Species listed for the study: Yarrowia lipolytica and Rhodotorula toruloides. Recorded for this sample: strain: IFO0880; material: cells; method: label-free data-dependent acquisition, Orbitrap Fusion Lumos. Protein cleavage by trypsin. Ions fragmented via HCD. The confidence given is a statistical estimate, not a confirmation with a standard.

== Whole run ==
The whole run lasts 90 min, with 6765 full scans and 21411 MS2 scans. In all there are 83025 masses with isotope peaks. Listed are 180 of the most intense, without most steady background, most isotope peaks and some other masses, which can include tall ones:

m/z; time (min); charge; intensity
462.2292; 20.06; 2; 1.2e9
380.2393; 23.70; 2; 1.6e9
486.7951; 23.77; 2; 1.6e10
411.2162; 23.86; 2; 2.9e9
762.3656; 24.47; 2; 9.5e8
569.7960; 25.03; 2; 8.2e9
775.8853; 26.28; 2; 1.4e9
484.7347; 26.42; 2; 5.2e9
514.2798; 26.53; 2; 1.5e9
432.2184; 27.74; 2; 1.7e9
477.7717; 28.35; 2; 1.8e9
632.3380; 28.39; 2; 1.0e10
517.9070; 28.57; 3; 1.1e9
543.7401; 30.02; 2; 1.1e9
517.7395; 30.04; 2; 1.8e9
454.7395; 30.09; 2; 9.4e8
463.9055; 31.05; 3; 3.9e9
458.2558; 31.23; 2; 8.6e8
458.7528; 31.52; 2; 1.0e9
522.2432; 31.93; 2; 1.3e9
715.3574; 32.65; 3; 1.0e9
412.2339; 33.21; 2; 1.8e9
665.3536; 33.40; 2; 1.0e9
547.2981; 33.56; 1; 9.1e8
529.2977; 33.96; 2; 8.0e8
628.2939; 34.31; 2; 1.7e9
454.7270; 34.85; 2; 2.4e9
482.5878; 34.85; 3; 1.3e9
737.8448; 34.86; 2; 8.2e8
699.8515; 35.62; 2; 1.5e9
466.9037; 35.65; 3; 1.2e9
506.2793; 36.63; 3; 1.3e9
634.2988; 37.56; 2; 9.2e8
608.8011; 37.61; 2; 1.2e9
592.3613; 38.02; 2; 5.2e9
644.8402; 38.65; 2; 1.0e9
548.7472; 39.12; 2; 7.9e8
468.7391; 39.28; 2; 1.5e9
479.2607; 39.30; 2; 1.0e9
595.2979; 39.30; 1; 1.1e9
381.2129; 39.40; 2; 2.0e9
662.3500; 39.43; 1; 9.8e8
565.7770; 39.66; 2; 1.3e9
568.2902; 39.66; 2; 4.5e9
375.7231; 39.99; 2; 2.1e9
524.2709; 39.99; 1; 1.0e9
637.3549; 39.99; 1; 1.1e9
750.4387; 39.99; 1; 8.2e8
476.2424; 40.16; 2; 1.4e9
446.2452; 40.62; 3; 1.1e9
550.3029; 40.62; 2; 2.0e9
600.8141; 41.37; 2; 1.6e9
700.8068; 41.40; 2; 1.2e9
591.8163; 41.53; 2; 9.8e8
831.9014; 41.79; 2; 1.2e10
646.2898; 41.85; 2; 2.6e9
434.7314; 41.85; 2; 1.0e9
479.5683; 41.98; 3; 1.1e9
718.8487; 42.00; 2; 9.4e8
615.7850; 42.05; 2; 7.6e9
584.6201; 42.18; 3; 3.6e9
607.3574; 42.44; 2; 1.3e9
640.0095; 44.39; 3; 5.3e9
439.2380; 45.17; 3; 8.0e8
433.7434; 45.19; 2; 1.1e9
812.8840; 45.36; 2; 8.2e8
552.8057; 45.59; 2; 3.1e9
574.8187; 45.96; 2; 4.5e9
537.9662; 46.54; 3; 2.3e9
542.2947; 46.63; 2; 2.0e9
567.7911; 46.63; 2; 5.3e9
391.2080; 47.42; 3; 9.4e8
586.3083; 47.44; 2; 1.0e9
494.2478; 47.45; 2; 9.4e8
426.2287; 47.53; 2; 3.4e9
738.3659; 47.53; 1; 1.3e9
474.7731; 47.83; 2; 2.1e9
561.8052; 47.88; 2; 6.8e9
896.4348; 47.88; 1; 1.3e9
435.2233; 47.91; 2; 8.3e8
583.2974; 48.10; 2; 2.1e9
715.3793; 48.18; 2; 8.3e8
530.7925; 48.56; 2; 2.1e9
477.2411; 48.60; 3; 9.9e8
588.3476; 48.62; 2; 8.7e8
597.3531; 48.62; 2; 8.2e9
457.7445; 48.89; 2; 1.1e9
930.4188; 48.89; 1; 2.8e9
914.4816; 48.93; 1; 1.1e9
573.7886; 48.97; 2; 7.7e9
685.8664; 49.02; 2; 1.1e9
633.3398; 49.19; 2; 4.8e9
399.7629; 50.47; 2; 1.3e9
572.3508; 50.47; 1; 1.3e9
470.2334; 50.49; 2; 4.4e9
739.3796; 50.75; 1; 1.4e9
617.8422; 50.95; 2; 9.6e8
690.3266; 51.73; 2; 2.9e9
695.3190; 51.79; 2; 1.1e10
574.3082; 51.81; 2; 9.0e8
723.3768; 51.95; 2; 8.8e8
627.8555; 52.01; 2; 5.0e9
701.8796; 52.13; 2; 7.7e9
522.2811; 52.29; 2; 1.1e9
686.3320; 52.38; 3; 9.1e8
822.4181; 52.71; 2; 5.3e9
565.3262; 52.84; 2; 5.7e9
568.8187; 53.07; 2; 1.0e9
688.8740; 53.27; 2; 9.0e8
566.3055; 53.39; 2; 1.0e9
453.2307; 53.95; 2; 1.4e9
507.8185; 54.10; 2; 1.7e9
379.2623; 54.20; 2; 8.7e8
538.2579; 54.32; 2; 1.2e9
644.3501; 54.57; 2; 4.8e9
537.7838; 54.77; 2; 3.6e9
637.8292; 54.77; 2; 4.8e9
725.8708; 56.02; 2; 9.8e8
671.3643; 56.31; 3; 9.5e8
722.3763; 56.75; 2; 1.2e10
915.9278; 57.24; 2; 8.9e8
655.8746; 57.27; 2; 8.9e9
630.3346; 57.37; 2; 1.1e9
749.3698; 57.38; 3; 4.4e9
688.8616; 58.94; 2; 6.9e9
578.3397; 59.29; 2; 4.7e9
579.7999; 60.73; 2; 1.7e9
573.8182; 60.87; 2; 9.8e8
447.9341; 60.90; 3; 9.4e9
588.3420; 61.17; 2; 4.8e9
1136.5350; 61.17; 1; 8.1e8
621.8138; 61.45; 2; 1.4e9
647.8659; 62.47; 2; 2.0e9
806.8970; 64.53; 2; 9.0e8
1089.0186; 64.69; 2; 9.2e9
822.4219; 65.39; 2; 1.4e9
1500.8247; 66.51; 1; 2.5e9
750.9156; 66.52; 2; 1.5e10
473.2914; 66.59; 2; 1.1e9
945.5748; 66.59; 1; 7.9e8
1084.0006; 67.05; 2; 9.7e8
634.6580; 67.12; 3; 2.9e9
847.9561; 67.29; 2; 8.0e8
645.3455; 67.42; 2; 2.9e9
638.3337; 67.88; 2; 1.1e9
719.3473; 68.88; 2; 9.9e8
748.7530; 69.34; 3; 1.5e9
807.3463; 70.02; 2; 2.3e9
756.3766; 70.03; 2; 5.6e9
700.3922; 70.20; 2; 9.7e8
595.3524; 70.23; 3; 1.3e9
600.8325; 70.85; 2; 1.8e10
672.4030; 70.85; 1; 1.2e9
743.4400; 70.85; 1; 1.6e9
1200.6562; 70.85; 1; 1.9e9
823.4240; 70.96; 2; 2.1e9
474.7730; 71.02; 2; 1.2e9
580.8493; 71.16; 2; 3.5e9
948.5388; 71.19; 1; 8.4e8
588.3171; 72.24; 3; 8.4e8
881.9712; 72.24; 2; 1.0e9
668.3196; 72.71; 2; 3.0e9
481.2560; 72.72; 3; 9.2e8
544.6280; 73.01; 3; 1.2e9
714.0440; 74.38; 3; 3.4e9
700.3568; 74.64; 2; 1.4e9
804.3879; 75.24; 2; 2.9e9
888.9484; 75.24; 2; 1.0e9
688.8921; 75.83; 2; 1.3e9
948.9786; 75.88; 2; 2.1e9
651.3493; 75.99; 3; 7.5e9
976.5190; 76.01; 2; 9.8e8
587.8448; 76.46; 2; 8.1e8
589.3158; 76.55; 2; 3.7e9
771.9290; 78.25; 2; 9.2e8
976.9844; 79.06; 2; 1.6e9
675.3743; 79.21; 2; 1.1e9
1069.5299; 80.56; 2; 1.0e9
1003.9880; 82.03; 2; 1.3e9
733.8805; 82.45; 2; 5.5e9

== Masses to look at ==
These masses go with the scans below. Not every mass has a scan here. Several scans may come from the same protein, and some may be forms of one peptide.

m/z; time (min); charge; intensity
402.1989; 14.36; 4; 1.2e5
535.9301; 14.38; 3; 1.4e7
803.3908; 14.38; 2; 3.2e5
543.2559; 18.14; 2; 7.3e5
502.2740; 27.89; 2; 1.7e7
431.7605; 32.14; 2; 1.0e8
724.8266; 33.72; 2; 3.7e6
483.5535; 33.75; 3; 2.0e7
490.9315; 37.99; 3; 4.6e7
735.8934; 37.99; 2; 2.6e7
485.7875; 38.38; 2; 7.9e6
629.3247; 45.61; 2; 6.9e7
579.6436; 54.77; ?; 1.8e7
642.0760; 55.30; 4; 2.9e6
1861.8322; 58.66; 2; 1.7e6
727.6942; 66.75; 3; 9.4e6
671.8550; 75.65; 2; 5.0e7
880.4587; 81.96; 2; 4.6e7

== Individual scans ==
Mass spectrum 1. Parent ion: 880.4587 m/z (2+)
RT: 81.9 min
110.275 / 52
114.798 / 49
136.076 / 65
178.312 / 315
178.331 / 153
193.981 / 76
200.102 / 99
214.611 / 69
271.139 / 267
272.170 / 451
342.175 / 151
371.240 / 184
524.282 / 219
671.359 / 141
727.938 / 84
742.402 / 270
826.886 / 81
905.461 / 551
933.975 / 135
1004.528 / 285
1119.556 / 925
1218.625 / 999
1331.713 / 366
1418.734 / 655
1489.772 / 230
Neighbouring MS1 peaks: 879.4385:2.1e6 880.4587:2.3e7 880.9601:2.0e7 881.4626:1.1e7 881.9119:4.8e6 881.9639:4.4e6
Call: AAQASLVDVYANWVPR
Assignment confidence: 99%
Other possibilities: none close
From: UDP-glucose 6-dehydrogenase (FGENESH: predicted gene_18.7, A0A061BIQ6)
Assigned peaks: y2 = 272.170, y3 = 371.240, y5 = 671.359, y6 = 742.402, y7 = 905.461, y8 = 1004.528, y9 = 1119.556, y10 = 1218.625, y11 = 1331.713, y12 = 1418.734, y13 = 1489.772, b3 = 271.139, b4 = 342.175, b6-H2O = 524.282, internal AQ = 200.102, immonium Y = 136.076

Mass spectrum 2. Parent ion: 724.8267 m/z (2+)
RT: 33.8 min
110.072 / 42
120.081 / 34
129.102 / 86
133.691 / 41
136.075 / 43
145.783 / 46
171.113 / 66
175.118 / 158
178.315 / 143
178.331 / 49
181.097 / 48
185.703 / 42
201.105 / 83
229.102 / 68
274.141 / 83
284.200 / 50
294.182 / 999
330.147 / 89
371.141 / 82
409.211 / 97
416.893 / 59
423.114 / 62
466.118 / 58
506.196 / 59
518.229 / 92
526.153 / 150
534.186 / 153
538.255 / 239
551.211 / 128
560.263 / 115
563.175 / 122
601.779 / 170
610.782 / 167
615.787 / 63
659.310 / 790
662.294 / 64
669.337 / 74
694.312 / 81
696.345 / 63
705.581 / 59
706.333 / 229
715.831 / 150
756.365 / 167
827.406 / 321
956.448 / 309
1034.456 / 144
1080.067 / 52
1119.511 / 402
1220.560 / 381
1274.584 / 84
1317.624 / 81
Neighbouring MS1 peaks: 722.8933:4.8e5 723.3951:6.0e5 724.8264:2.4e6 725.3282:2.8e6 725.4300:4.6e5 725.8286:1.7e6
Call: MPTYEASHELDR
Assignment confidence: 99%
Other possibilities: none close
From: [RNA-polymerase]-subunit kinase (FGENESH: predicted gene_2.54, A0A0K3C5P9)
Assigned peaks: y1 = 175.118, y5 = 669.337, y6 = 756.365, y7 = 827.406, y8 = 956.448, y9 = 1119.511, y9(2+) = 560.263, y10 = 1220.560, y10(2+) = 610.782, y11 = 1317.624, y11(2+) = 659.310, b2 = 229.102, b3 = 330.147, y10-H2O(2+) = 601.779, a2 = 201.105, p-H2O(2+) = 715.831, immonium H = 110.072, immonium Y = 136.075

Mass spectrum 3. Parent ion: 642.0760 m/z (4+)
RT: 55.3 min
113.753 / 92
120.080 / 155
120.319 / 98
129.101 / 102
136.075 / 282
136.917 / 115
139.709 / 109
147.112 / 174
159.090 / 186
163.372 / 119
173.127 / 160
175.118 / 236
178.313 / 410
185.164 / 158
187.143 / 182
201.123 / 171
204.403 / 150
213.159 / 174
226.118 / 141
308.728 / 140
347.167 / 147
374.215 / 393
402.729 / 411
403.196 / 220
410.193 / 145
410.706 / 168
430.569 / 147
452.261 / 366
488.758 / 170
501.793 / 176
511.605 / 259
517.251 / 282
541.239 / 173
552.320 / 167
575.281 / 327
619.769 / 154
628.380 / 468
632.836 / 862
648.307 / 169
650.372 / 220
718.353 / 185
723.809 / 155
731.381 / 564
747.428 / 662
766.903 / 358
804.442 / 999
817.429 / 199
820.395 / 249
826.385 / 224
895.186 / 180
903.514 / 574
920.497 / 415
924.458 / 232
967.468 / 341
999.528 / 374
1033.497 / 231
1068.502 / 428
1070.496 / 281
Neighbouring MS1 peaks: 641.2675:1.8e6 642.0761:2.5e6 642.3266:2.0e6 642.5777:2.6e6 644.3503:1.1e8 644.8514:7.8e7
Call: VPPHTVGESEADGWTVVGPPHLQR
Assignment confidence: 90%
Other possibilities: none close
From: uS12 prolyl 3,4-dihydroxylase (FGENESH: predicted gene_3.55, A0A0K3CA50)
Assigned peaks: y1 = 175.118, y5 = 650.372, y6 = 747.428, y6(2+) = 374.215, y7 = 804.442, y7(2+) = 402.729, y8 = 903.514, y8(2+) = 452.261, y9(2+) = 501.793, y10(2+) = 552.320, y11(3+) = 430.569, y13(2+) = 731.381, y14(2+) = 766.903, y14(3+) = 511.605, b8 = 817.429, b10 = 1033.497, b10(2+) = 517.251, internal TV-CO = 173.127, internal TV = 201.123, immonium W = 159.090

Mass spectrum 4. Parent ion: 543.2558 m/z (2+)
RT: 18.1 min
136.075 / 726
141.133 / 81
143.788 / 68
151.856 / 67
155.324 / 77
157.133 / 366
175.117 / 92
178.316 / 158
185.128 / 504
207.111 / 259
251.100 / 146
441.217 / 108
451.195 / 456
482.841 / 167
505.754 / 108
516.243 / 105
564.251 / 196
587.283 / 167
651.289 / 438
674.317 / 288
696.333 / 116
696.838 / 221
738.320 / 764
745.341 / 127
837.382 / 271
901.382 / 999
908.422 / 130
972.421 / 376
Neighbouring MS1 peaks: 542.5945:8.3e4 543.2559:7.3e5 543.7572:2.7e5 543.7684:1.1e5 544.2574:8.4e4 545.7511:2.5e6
Call: IAYSSGM[+15.9949]GGAR
Assignment confidence: 98%
Other possibilities: none close
From: Transcription elongation factor SPT6 (FGENESH: predicted gene_3.629, A0A0K3CCM4)
Assigned peaks: y1 = 175.117, y6 = 564.251, y7 = 651.289, y8 = 738.320, y9 = 901.382, y9(2+) = 451.195, y10 = 972.421, b2 = 185.128, y8-CH4SO = 674.317, y9-CH4SO = 837.382, y10-CH4SO = 908.422, a2 = 157.133, internal YS = 251.100, immonium Y = 136.075

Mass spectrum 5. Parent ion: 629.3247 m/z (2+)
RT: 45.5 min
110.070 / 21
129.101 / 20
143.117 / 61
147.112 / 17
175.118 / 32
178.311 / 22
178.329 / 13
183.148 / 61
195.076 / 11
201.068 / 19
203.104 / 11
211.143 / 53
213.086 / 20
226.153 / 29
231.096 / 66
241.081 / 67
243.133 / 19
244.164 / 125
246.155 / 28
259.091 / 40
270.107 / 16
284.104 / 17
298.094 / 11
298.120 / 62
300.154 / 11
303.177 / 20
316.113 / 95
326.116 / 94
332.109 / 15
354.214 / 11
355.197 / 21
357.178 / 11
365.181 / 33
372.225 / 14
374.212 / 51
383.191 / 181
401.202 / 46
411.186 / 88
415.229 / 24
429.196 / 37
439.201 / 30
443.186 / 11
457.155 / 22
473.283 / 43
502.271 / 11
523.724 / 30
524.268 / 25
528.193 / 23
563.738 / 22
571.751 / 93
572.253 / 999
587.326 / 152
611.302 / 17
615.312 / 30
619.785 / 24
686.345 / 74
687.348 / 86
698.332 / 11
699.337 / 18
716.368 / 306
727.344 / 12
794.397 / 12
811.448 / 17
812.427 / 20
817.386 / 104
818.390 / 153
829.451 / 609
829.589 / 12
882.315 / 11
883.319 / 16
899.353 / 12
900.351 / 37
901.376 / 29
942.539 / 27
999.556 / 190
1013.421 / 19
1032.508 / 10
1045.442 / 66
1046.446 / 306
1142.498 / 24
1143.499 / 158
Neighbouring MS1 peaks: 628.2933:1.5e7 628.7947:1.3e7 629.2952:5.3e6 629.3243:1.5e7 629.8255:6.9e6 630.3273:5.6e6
Call: EEGILENVQAR
Assignment confidence: 99%
Other possibilities: none close
From: Pyridoxal phosphate-dependent transferase (FGENESH: predicted gene_14.163, A0A0K3CPY3)
Assigned peaks: y1 = 175.118, y2 = 246.155, y3 = 374.212, y4 = 473.283, y5 = 587.326, y6 = 716.368, y7 = 829.451, y7(2+) = 415.229, y8 = 942.539, y9 = 999.556, b2 = 259.091, b3 = 316.113, b4 = 429.196, y6-NH3 = 699.337, y7-H2O = 811.448, y7-NH3 = 812.427, b2-H2O = 241.081, b4-H2O = 411.186, b5-H2O = 524.268, a2 = 231.096, a4 = 401.202, internal EGI = 300.154, internal LEN = 357.178
Likely co-fragmented peptide: IPC[+125.0477]MANEQPK [z=2] - y1 = 147.112, b2 = 211.143, y2 = 244.164, y3 = 372.225, b3 = 439.201, y5 = 615.312, y6 = 686.345, y7 = 817.386, y8 = 1045.442, y9 = 1142.498

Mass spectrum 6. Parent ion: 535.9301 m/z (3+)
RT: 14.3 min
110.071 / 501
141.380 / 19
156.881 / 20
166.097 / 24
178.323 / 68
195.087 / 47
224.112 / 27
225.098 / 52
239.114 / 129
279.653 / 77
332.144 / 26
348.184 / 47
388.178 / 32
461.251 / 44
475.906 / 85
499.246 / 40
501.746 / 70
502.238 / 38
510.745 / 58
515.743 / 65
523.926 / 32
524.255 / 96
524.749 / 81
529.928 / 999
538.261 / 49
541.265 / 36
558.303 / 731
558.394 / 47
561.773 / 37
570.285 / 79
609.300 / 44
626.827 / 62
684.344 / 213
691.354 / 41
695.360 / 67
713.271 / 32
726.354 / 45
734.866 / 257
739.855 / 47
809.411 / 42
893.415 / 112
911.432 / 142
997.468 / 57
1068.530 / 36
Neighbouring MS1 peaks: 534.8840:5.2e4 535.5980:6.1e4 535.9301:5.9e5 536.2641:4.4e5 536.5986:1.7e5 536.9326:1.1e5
Call: HTDLAATSNHPASQR
Assignment confidence: 99%
Other possibilities: none close
From: BY PROTMAP: gi|342320358|gb|EGU12299.1| Proteophosphoglycan ppg4 [Rhodotorula glutinis ATCC 204091] (FGENESH: predicted gene_18.69, A0A0K3CS43)
Assigned peaks: y4 = 461.251, y5 = 558.303, y5(2+) = 279.653, y6 = 695.360, y6(2+) = 348.184, y7 = 809.411, y9 = 997.468, y9(2+) = 499.246, y10 = 1068.530, y11(2+) = 570.285, y12(2+) = 626.827, y13(2+) = 684.344, y14(2+) = 734.866, b2 = 239.114, b5 = 538.261, b6 = 609.300, b9 = 911.432, b10(2+) = 524.749, y5-NH3 = 541.265, y11-NH3(2+) = 561.773, y14-NH3(2+) = 726.354, b9-H2O = 893.415, b10-H2O(2+) = 515.743, p-H2O(3+) = 529.928, immonium H = 110.071

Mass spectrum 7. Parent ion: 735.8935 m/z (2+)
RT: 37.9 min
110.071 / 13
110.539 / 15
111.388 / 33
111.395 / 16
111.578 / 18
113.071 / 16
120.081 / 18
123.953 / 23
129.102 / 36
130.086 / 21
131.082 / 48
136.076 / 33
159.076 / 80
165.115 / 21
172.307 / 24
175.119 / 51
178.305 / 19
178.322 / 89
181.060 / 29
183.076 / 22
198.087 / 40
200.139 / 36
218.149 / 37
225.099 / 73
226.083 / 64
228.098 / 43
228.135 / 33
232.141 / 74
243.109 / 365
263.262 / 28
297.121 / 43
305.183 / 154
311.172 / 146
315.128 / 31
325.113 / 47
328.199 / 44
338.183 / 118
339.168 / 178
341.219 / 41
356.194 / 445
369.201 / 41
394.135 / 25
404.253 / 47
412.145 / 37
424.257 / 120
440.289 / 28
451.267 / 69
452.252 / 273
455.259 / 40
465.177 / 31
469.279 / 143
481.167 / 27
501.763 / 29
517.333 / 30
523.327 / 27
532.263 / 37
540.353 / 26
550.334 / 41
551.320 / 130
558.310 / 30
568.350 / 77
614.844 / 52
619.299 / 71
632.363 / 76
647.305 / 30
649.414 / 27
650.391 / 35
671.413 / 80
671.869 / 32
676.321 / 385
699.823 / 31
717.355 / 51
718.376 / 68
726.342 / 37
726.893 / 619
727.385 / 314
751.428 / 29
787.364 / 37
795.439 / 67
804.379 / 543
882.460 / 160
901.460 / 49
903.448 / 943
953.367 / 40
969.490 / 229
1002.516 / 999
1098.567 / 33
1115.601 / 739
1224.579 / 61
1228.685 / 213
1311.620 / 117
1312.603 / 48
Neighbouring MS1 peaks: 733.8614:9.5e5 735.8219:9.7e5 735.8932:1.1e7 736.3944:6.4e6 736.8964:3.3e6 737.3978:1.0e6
Call: QNIIVVQGSYHGR
Assignment confidence: 99%
Other possibilities: none close
From: Pyridoxal phosphate-dependent transferase (FGENESH: predicted gene_14.163, A0A0K3CPY3)
Assigned peaks: y1 = 175.119, y2 = 232.141, y3 = 369.201, y4 = 532.263, y5 = 619.299, y6 = 676.321, y7 = 804.379, y8 = 903.448, y9 = 1002.516, y9(2+) = 501.763, y10 = 1115.601, y10(2+) = 558.310, y11 = 1228.685, y11(2+) = 614.844, y12(2+) = 671.869, b2 = 243.109, b3 = 356.194, b4 = 469.279, b5 = 568.350, y7-NH3 = 787.364, y10-NH3 = 1098.567, b2-H2O = 225.099, b2-NH3 = 226.083, b3-H2O = 338.183, b3-NH3 = 339.168, b4-H2O = 451.267, b4-NH3 = 452.252, b5-H2O = 550.334, b5-NH3 = 551.320, b6-H2O = 649.414, b6-NH3 = 650.391, a3 = 328.199, a5 = 540.353, p-H2O(2+) = 726.893, p-NH3(2+) = 727.385, internal NI-CO = 200.139, internal NI = 228.135, internal NII = 341.219, internal NIIV = 440.289, immonium H = 110.071, immonium Y = 136.076

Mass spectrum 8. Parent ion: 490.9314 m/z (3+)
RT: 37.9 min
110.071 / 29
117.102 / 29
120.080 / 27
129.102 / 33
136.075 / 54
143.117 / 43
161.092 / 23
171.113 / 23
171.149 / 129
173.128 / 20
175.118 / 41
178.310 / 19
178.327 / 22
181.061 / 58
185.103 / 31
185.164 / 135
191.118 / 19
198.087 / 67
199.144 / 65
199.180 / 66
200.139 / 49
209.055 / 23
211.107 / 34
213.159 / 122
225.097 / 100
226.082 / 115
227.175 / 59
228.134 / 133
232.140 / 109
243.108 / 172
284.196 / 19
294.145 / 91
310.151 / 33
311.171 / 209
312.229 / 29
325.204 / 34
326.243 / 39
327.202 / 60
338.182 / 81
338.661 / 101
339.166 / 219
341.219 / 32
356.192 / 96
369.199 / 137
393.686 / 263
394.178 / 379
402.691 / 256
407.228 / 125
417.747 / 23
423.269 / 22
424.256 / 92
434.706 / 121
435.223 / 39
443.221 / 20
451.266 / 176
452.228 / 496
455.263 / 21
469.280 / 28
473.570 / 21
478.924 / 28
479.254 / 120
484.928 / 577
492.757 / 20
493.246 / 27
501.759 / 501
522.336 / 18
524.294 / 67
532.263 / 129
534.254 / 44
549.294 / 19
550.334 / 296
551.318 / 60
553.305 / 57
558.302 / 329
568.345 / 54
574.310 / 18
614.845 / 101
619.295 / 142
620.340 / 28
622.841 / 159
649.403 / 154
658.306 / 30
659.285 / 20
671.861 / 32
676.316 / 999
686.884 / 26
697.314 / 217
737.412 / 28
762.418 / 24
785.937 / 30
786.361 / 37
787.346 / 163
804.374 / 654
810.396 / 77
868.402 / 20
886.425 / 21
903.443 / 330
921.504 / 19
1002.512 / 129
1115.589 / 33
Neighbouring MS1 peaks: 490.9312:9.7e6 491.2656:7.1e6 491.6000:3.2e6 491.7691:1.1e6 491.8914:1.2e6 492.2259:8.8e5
The same neutral mass as scan 7, at another charge and at about the same time. Recurring here: that scan's y7, y8, y9, y9(2+), y10, y10(2+), y11(2+) and y12(2+).
Call: QNIIVVQGSYHGR
Assignment confidence: 99%
Other possibilities: none close
From: Pyridoxal phosphate-dependent transferase (FGENESH: predicted gene_14.163, A0A0K3CPY3)
Assigned peaks: y1 = 175.118, y2 = 232.140, y3 = 369.199, y3(2+) = 185.103, y4 = 532.263, y5 = 619.295, y5(2+) = 310.151, y6 = 676.316, y6(2+) = 338.661, y7 = 804.374, y7(2+) = 402.691, y8 = 903.443, y8(2+) = 452.228, y9 = 1002.512, y9(2+) = 501.759, y10 = 1115.589, y10(2+) = 558.302, y11(2+) = 614.845, y12(2+) = 671.861, b2 = 243.108, b3 = 356.192, b4 = 469.280, b5 = 568.345, y6-H2O = 658.306, y6-NH3 = 659.285, y7-H2O = 786.361, y7-NH3 = 787.346, y7-H2O(2+) = 393.686, y7-NH3(2+) = 394.178, y8-NH3 = 886.425, y8-H2O(2+) = 443.221, y9-H2O(2+) = 492.757, y9-NH3(2+) = 493.246, y10-H2O(2+) = 549.294, b2-H2O = 225.097, b2-NH3 = 226.082, b3-H2O = 338.182, b3-NH3 = 339.166, b4-H2O = 451.266, b5-H2O = 550.334, b5-NH3 = 551.318, b6-H2O = 649.403, p-H2O(3+) = 484.928, internal VV-CO = 171.149, internal IV-CO = 185.164, internal VV = 199.144, internal II-CO = 199.180, internal NI-CO = 200.139, internal IV = 213.159, internal II = 227.175, internal NI = 228.134, internal IVV = 312.229, internal IIV = 326.243, internal VVQ = 327.202, internal NII = 341.219, immonium H = 110.071, immonium Y = 136.075

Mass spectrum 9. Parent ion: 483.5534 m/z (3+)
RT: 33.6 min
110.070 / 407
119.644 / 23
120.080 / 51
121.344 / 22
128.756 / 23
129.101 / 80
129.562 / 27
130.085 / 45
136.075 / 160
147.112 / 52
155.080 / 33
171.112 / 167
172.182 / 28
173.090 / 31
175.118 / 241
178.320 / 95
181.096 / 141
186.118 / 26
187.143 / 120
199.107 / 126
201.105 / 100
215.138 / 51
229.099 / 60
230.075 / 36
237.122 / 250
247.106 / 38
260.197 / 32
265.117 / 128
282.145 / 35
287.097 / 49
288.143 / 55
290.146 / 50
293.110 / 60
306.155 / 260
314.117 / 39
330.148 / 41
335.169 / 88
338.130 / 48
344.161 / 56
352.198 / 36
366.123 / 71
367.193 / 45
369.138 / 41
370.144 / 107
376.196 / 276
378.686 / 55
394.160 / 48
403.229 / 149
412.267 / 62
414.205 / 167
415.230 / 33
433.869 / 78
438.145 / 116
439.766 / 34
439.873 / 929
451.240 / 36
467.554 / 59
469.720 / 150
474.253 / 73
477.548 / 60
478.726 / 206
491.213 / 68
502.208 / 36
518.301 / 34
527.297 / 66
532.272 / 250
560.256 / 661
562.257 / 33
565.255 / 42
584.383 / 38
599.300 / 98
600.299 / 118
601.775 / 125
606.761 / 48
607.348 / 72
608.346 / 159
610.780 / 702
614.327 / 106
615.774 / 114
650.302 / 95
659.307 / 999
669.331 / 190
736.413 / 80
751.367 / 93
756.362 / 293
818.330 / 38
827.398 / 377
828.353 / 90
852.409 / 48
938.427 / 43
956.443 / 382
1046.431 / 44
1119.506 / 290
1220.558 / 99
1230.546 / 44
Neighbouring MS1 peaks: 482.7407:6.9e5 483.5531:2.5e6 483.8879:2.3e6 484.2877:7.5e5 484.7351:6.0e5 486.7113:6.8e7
The same neutral mass as scan 2, in a different charge state and at about the same time. Recurring here: that scan's y6, y7, y8, y9, y9(2+), y10, y10(2+) and y11(2+).
Call: MPTYEASHELDR
Assignment confidence: 99%
Other possibilities: none close
From: [RNA-polymerase]-subunit kinase (FGENESH: predicted gene_2.54, A0A0K3C5P9)
Assigned peaks: y1 = 175.118, y2 = 290.146, y3 = 403.229, y4 = 532.272, y5 = 669.331, y5(2+) = 335.169, y6 = 756.362, y6(2+) = 378.686, y7 = 827.398, y7(2+) = 414.205, y8 = 956.443, y8(2+) = 478.726, y9 = 1119.506, y9(2+) = 560.256, y10 = 1220.558, y10(2+) = 610.780, y11(2+) = 659.307, y11(3+) = 439.873, b2 = 229.099, b3 = 330.148, b9 = 1046.431, y8-H2O = 938.427, y8-H2O(2+) = 469.720, y10-H2O(2+) = 601.775, y11-H2O(2+) = 650.302, a2 = 201.105, p-H2O(3+) = 477.548, internal PT-CO = 171.112, internal PT-H2O = 181.096, internal PT = 199.107, internal TY-CO = 237.122, internal TY-H2O = 247.106, internal TY = 265.117, internal YE = 293.110, internal TYE = 394.160, internal PTYE = 491.213, immonium H = 110.070, immonium Y = 136.075

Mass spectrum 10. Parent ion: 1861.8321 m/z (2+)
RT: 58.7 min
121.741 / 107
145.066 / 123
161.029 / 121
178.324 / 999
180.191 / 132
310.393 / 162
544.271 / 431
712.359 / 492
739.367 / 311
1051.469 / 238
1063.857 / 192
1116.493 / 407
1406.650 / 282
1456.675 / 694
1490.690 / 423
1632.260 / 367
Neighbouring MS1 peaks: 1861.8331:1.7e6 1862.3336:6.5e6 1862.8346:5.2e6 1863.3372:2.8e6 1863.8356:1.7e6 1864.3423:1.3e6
Call: [+42.0106]-SDSQPADPAPSSSSTAPPLSNTEPATAGMDTPAPADGGK
Assignment confidence: 60%
Other possibilities: none close
From: BY PROTMAP: gi|472587327|gb|EMS24826.1| Pinin/SDK/MemA protein domain containing protein [Rhodosporidium toruloides NP11] gi|647401254|emb|CDR47375.1| RHTO0S14e02696g1_1 [Rhodosporidium toruloides] (FGENESH: predicted gene_2.612, A0A0K3CAA4), if the peptide is right
Assigned peaks: y6 = 544.271, y8 = 712.359, y12 = 1116.493, y16 = 1456.675, y30(2+) = 1406.650, y32(2+) = 1490.690, y35(2+) = 1632.260

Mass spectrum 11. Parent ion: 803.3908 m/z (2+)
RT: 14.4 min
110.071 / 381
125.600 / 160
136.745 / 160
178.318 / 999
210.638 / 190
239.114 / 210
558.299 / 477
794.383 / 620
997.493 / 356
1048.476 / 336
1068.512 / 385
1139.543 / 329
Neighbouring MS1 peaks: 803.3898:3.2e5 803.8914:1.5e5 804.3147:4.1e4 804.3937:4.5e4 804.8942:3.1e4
Same neutral mass as scan 6, at another charge and at about the same time. Recurring here: that scan's b2, y5 and y10.
Call: HTDLAATSNHPASQR
Assignment confidence: 90%
Other possibilities: none close
From: BY PROTMAP: gi|342320358|gb|EGU12299.1| Proteophosphoglycan ppg4 [Rhodotorula glutinis ATCC 204091] (FGENESH: predicted gene_18.69, A0A0K3CS43)
Assigned peaks: y5 = 558.299, y9 = 997.493, y10 = 1068.512, y11 = 1139.543, b2 = 239.114, b10 = 1048.476, p-H2O(2+) = 794.383, immonium H = 110.071

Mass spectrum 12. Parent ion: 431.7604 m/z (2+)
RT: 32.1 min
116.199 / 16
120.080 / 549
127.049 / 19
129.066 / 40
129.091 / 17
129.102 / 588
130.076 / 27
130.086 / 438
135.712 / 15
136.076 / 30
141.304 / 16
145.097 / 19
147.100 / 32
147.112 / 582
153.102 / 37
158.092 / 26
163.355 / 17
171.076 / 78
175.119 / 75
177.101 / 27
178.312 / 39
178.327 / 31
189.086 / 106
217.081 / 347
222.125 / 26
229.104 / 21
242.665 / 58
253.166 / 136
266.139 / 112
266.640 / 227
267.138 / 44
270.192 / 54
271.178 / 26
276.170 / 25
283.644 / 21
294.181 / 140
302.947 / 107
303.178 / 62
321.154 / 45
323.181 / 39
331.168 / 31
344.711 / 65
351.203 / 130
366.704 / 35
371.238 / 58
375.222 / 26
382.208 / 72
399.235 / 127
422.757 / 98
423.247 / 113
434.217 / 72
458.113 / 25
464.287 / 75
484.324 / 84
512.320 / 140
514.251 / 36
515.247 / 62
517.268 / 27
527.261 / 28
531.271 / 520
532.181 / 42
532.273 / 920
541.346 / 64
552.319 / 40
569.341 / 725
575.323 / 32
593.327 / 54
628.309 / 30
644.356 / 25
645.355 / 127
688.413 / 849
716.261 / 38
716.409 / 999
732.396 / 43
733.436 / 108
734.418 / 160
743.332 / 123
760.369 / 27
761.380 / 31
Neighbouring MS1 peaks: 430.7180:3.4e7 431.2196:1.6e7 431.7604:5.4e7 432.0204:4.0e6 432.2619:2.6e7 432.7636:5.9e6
Call: LREIGFK
Assignment confidence: 95%
Other possibilities: none close
From: UDP-glucose 6-dehydrogenase (FGENESH: predicted gene_18.7, A0A061BIQ6)
Assigned peaks: y1 = 147.112, y2 = 294.181, y3 = 351.203, y4 = 464.287, y5 = 593.327, y6(2+) = 375.222, b2 = 270.192, b3 = 399.235, b4 = 512.320, b5 = 569.341, b6 = 716.409, y1-H2O = 129.102, y1-NH3 = 130.086, y5-H2O = 575.323, y6-NH3(2+) = 366.704, b2-NH3 = 253.166, b3-NH3 = 382.208, b5-NH3 = 552.319, b5-H2O(2+) = 276.170, a3 = 371.238, a4 = 484.324, a5 = 541.346, a6 = 688.413, p-H2O(2+) = 422.757, p-NH3(2+) = 423.247, immonium F = 120.080
Likely co-fragmented peptide: TDIPMGAR [z=2] - y1 = 175.119, b2 = 217.081, y3 = 303.178, y4 = 434.217, y5 = 531.271, y6 = 644.356

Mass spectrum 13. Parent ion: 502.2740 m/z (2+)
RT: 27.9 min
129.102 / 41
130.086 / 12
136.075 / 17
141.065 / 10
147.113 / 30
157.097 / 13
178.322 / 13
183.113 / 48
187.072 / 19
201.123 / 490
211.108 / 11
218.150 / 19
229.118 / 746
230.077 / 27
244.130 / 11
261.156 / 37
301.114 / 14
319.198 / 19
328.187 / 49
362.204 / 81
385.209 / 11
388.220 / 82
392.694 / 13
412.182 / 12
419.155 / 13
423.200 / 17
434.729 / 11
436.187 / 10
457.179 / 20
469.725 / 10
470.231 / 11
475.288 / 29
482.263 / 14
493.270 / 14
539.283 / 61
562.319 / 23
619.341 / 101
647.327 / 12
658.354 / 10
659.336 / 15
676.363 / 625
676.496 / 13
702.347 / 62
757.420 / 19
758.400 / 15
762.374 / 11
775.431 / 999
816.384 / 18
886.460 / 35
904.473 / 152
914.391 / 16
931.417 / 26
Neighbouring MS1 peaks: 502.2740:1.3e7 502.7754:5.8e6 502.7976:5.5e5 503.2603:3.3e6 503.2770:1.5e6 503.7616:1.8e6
Call: VEVGGSITNK
Assignment confidence: 99%
Other possibilities: none close
From: uS12 prolyl 3,4-dihydroxylase (FGENESH: predicted gene_3.55, A0A0K3CA50)
Assigned peaks: y1 = 147.113, y2 = 261.156, y3 = 362.204, y4 = 475.288, y5 = 562.319, y6 = 619.341, y7 = 676.363, y8 = 775.431, y8(2+) = 388.220, y9 = 904.473, b2 = 229.118, b3 = 328.187, b4 = 385.209, y1-H2O = 129.102, y1-NH3 = 130.086, y2-NH3 = 244.130, y7-H2O = 658.354, y7-NH3 = 659.336, y8-H2O = 757.420, y8-NH3 = 758.400, y9-H2O = 886.460, b2-H2O = 211.108, a2 = 201.123, p-H2O(2+) = 493.270, internal VG = 157.097

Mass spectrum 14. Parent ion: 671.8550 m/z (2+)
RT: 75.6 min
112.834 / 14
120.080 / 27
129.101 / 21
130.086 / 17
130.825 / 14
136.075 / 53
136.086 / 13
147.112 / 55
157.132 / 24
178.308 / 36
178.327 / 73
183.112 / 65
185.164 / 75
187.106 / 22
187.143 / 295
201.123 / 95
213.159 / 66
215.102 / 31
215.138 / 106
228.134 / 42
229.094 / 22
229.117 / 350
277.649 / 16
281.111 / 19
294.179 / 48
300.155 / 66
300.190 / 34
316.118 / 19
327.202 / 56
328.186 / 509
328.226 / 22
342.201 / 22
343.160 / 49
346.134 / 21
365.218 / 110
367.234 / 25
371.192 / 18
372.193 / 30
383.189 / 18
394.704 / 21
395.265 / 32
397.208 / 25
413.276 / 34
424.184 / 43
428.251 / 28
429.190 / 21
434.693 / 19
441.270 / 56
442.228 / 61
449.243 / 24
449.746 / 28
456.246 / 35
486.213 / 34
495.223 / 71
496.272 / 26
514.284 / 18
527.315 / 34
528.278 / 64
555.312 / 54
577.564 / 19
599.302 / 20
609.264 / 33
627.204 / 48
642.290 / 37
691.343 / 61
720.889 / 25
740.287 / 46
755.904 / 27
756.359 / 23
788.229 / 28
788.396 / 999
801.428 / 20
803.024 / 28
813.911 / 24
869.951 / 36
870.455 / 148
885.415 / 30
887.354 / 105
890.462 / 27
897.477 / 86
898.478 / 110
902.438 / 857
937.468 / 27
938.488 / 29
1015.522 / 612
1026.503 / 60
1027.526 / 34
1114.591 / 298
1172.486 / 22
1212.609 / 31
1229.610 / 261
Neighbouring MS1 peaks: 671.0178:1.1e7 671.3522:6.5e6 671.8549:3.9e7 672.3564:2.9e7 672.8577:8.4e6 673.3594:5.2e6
Call: IDVLNPYYAFK
Assignment confidence: 99%
Other possibilities: none close
From: Transcription elongation factor SPT6 (FGENESH: predicted gene_3.629, A0A0K3CCM4)
Assigned peaks: y1 = 147.112, y2 = 294.179, y3 = 365.218, y4 = 528.278, y5 = 691.343, y6 = 788.396, y6(2+) = 394.704, y7 = 902.438, y8 = 1015.522, y9 = 1114.591, y10 = 1229.610, b2 = 229.117, b3 = 328.186, b4 = 441.270, b5 = 555.312, y1-H2O = 129.101, y1-NH3 = 130.086, y7-NH3 = 885.415, a2 = 201.123, a3 = 300.190, a4 = 413.276, a5 = 527.315, internal VL-CO = 185.164, internal DV-CO = 187.106, internal VL = 213.159, internal DV = 215.102, internal LN = 228.134, internal VLN = 327.202, internal PYY = 424.184, internal DVLN = 442.228, internal PYYA = 495.223, internal PYYAF = 642.290, immonium F = 120.080, immonium Y = 136.075

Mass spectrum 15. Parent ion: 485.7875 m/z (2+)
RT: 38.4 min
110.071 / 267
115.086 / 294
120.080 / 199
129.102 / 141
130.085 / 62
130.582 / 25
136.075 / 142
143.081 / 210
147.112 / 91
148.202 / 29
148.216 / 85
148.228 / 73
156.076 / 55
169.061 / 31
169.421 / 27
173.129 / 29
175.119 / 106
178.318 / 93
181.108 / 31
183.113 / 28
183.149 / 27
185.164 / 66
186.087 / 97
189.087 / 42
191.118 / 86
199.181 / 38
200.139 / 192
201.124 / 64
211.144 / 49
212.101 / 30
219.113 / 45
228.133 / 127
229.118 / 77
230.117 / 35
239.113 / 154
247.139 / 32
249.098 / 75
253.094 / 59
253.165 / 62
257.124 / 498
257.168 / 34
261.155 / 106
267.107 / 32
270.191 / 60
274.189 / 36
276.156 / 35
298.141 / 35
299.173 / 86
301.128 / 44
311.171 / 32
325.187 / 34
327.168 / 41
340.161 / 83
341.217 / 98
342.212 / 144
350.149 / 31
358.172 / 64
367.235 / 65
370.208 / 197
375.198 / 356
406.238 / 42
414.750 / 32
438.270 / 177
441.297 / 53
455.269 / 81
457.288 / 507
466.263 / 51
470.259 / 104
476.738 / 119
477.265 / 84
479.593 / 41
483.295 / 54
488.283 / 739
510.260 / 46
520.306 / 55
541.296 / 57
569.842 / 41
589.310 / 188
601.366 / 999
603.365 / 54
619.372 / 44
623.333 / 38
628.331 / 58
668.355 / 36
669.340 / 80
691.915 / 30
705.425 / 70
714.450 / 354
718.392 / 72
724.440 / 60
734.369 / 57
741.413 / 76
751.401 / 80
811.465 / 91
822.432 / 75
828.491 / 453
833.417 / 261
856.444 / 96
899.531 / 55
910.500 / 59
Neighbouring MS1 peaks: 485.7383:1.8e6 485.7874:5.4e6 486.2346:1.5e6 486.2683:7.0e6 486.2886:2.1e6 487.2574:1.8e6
Call: AANLLINNK
Assignment confidence: 99%
Other possibilities: none close
From: [RNA-polymerase]-subunit kinase (FGENESH: predicted gene_2.54, A0A0K3C5P9)
Assigned peaks: y1 = 147.112, y2 = 261.155, y3 = 375.198, y4 = 488.283, y5 = 601.366, y6 = 714.450, y7 = 828.491, y7(2+) = 414.750, y8 = 899.531, b2 = 143.081, b3 = 257.124, b4 = 370.208, b5 = 483.295, y1-H2O = 129.102, y1-NH3 = 130.085, y3-NH3 = 358.172, y7-NH3 = 811.465, y7-NH3(2+) = 406.238, b3-H2O = 239.113, b5-NH3 = 466.263, a2 = 115.086, a4 = 342.212, internal AN = 186.087, internal NL-CO = 200.139, internal NL = 228.133, internal ANL = 299.173, internal NLL = 341.217

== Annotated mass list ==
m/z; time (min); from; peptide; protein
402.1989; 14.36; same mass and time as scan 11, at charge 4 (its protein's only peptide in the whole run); HTDLAATSNHPASQR; BY PROTMAP: gi|342320358|gb|EGU12299.1| Proteophosphoglycan ppg4 [Rhodotorula glutinis ATCC 204091] (A0A0K3CS43) (rests on one peptide)
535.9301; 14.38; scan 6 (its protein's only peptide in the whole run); HTDLAATSNHPASQR; BY PROTMAP: gi|342320358|gb|EGU12299.1| Proteophosphoglycan ppg4 [Rhodotorula glutinis ATCC 204091] (A0A0K3CS43) (rests on one peptide)
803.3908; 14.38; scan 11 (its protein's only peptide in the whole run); HTDLAATSNHPASQR; BY PROTMAP: gi|342320358|gb|EGU12299.1| Proteophosphoglycan ppg4 [Rhodotorula glutinis ATCC 204091] (A0A0K3CS43) (rests on one peptide)
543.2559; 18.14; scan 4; IAYSSGM[+15.9949]GGAR; Transcription elongation factor SPT6 (A0A0K3CCM4)
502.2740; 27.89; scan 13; VEVGGSITNK; uS12 prolyl 3,4-dihydroxylase (A0A0K3CA50)
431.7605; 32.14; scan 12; LREIGFK; UDP-glucose 6-dehydrogenase (A0A061BIQ6)
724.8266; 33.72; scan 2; MPTYEASHELDR; [RNA-polymerase]-subunit kinase (A0A0K3C5P9)
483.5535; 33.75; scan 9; MPTYEASHELDR; [RNA-polymerase]-subunit kinase (A0A0K3C5P9)
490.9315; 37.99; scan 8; QNIIVVQGSYHGR; Pyridoxal phosphate-dependent transferase (A0A0K3CPY3)
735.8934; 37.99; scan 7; QNIIVVQGSYHGR; Pyridoxal phosphate-dependent transferase (A0A0K3CPY3)
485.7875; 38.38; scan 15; AANLLINNK; [RNA-polymerase]-subunit kinase (A0A0K3C5P9)
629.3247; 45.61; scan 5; EEGILENVQAR; Pyridoxal phosphate-dependent transferase (A0A0K3CPY3)
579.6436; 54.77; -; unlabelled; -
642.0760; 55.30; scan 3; VPPHTVGESEADGWTVVGPPHLQR; uS12 prolyl 3,4-dihydroxylase (A0A0K3CA50)
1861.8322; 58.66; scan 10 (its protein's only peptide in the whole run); [+42.0106]-SDSQPADPAPSSSSTAPPLSNTEPATAGMDTPAPADGGK (uncertain); BY PROTMAP: gi|472587327|gb|EMS24826.1| Pinin/SDK/MemA protein domain containing protein [Rhodosporidium toruloides NP11] gi|647401254|emb|CDR47375.1| RHTO0S14e02696g1_1 [Rhodosporidium toruloides] (A0A0K3CAA4), if the peptide is right (rests on one peptide)
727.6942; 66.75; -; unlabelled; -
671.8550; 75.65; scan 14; IDVLNPYYAFK; Transcription elongation factor SPT6 (A0A0K3CCM4)
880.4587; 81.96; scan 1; AAQASLVDVYANWVPR; UDP-glucose 6-dehydrogenase (A0A061BIQ6)

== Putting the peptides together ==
- Scans 1 and 12: 2 peptides of UDP-glucose 6-dehydrogenase (FGENESH: predicted gene_18.7, A0A061BIQ6). These scans cover residues 196-211 and 457-463 of its 473 residues.
- Scans 2, 9 and 15: 2 peptides of [RNA-polymerase]-subunit kinase (FGENESH: predicted gene_2.54, A0A0K3C5P9). These scans cover residues 762-770 and 937-948 of its 1060 residues.
- Scans 3 and 13: 2 peptides of uS12 prolyl 3,4-dihydroxylase (FGENESH: predicted gene_3.55, A0A0K3CA50). These scans cover residues 1116-1149 of its 1333 residues.
- Scans 4 and 14: 2 peptides of Transcription elongation factor SPT6 (FGENESH: predicted gene_3.629, A0A0K3CCM4). These scans cover residues 604-614 and 1446-1456 of its 1558 residues.
- Scans 5, 7 and 8: 2 peptides of Pyridoxal phosphate-dependent transferase (FGENESH: predicted gene_14.163, A0A0K3CPY3). These scans cover residues 126-138 and 324-334 of its 442 residues.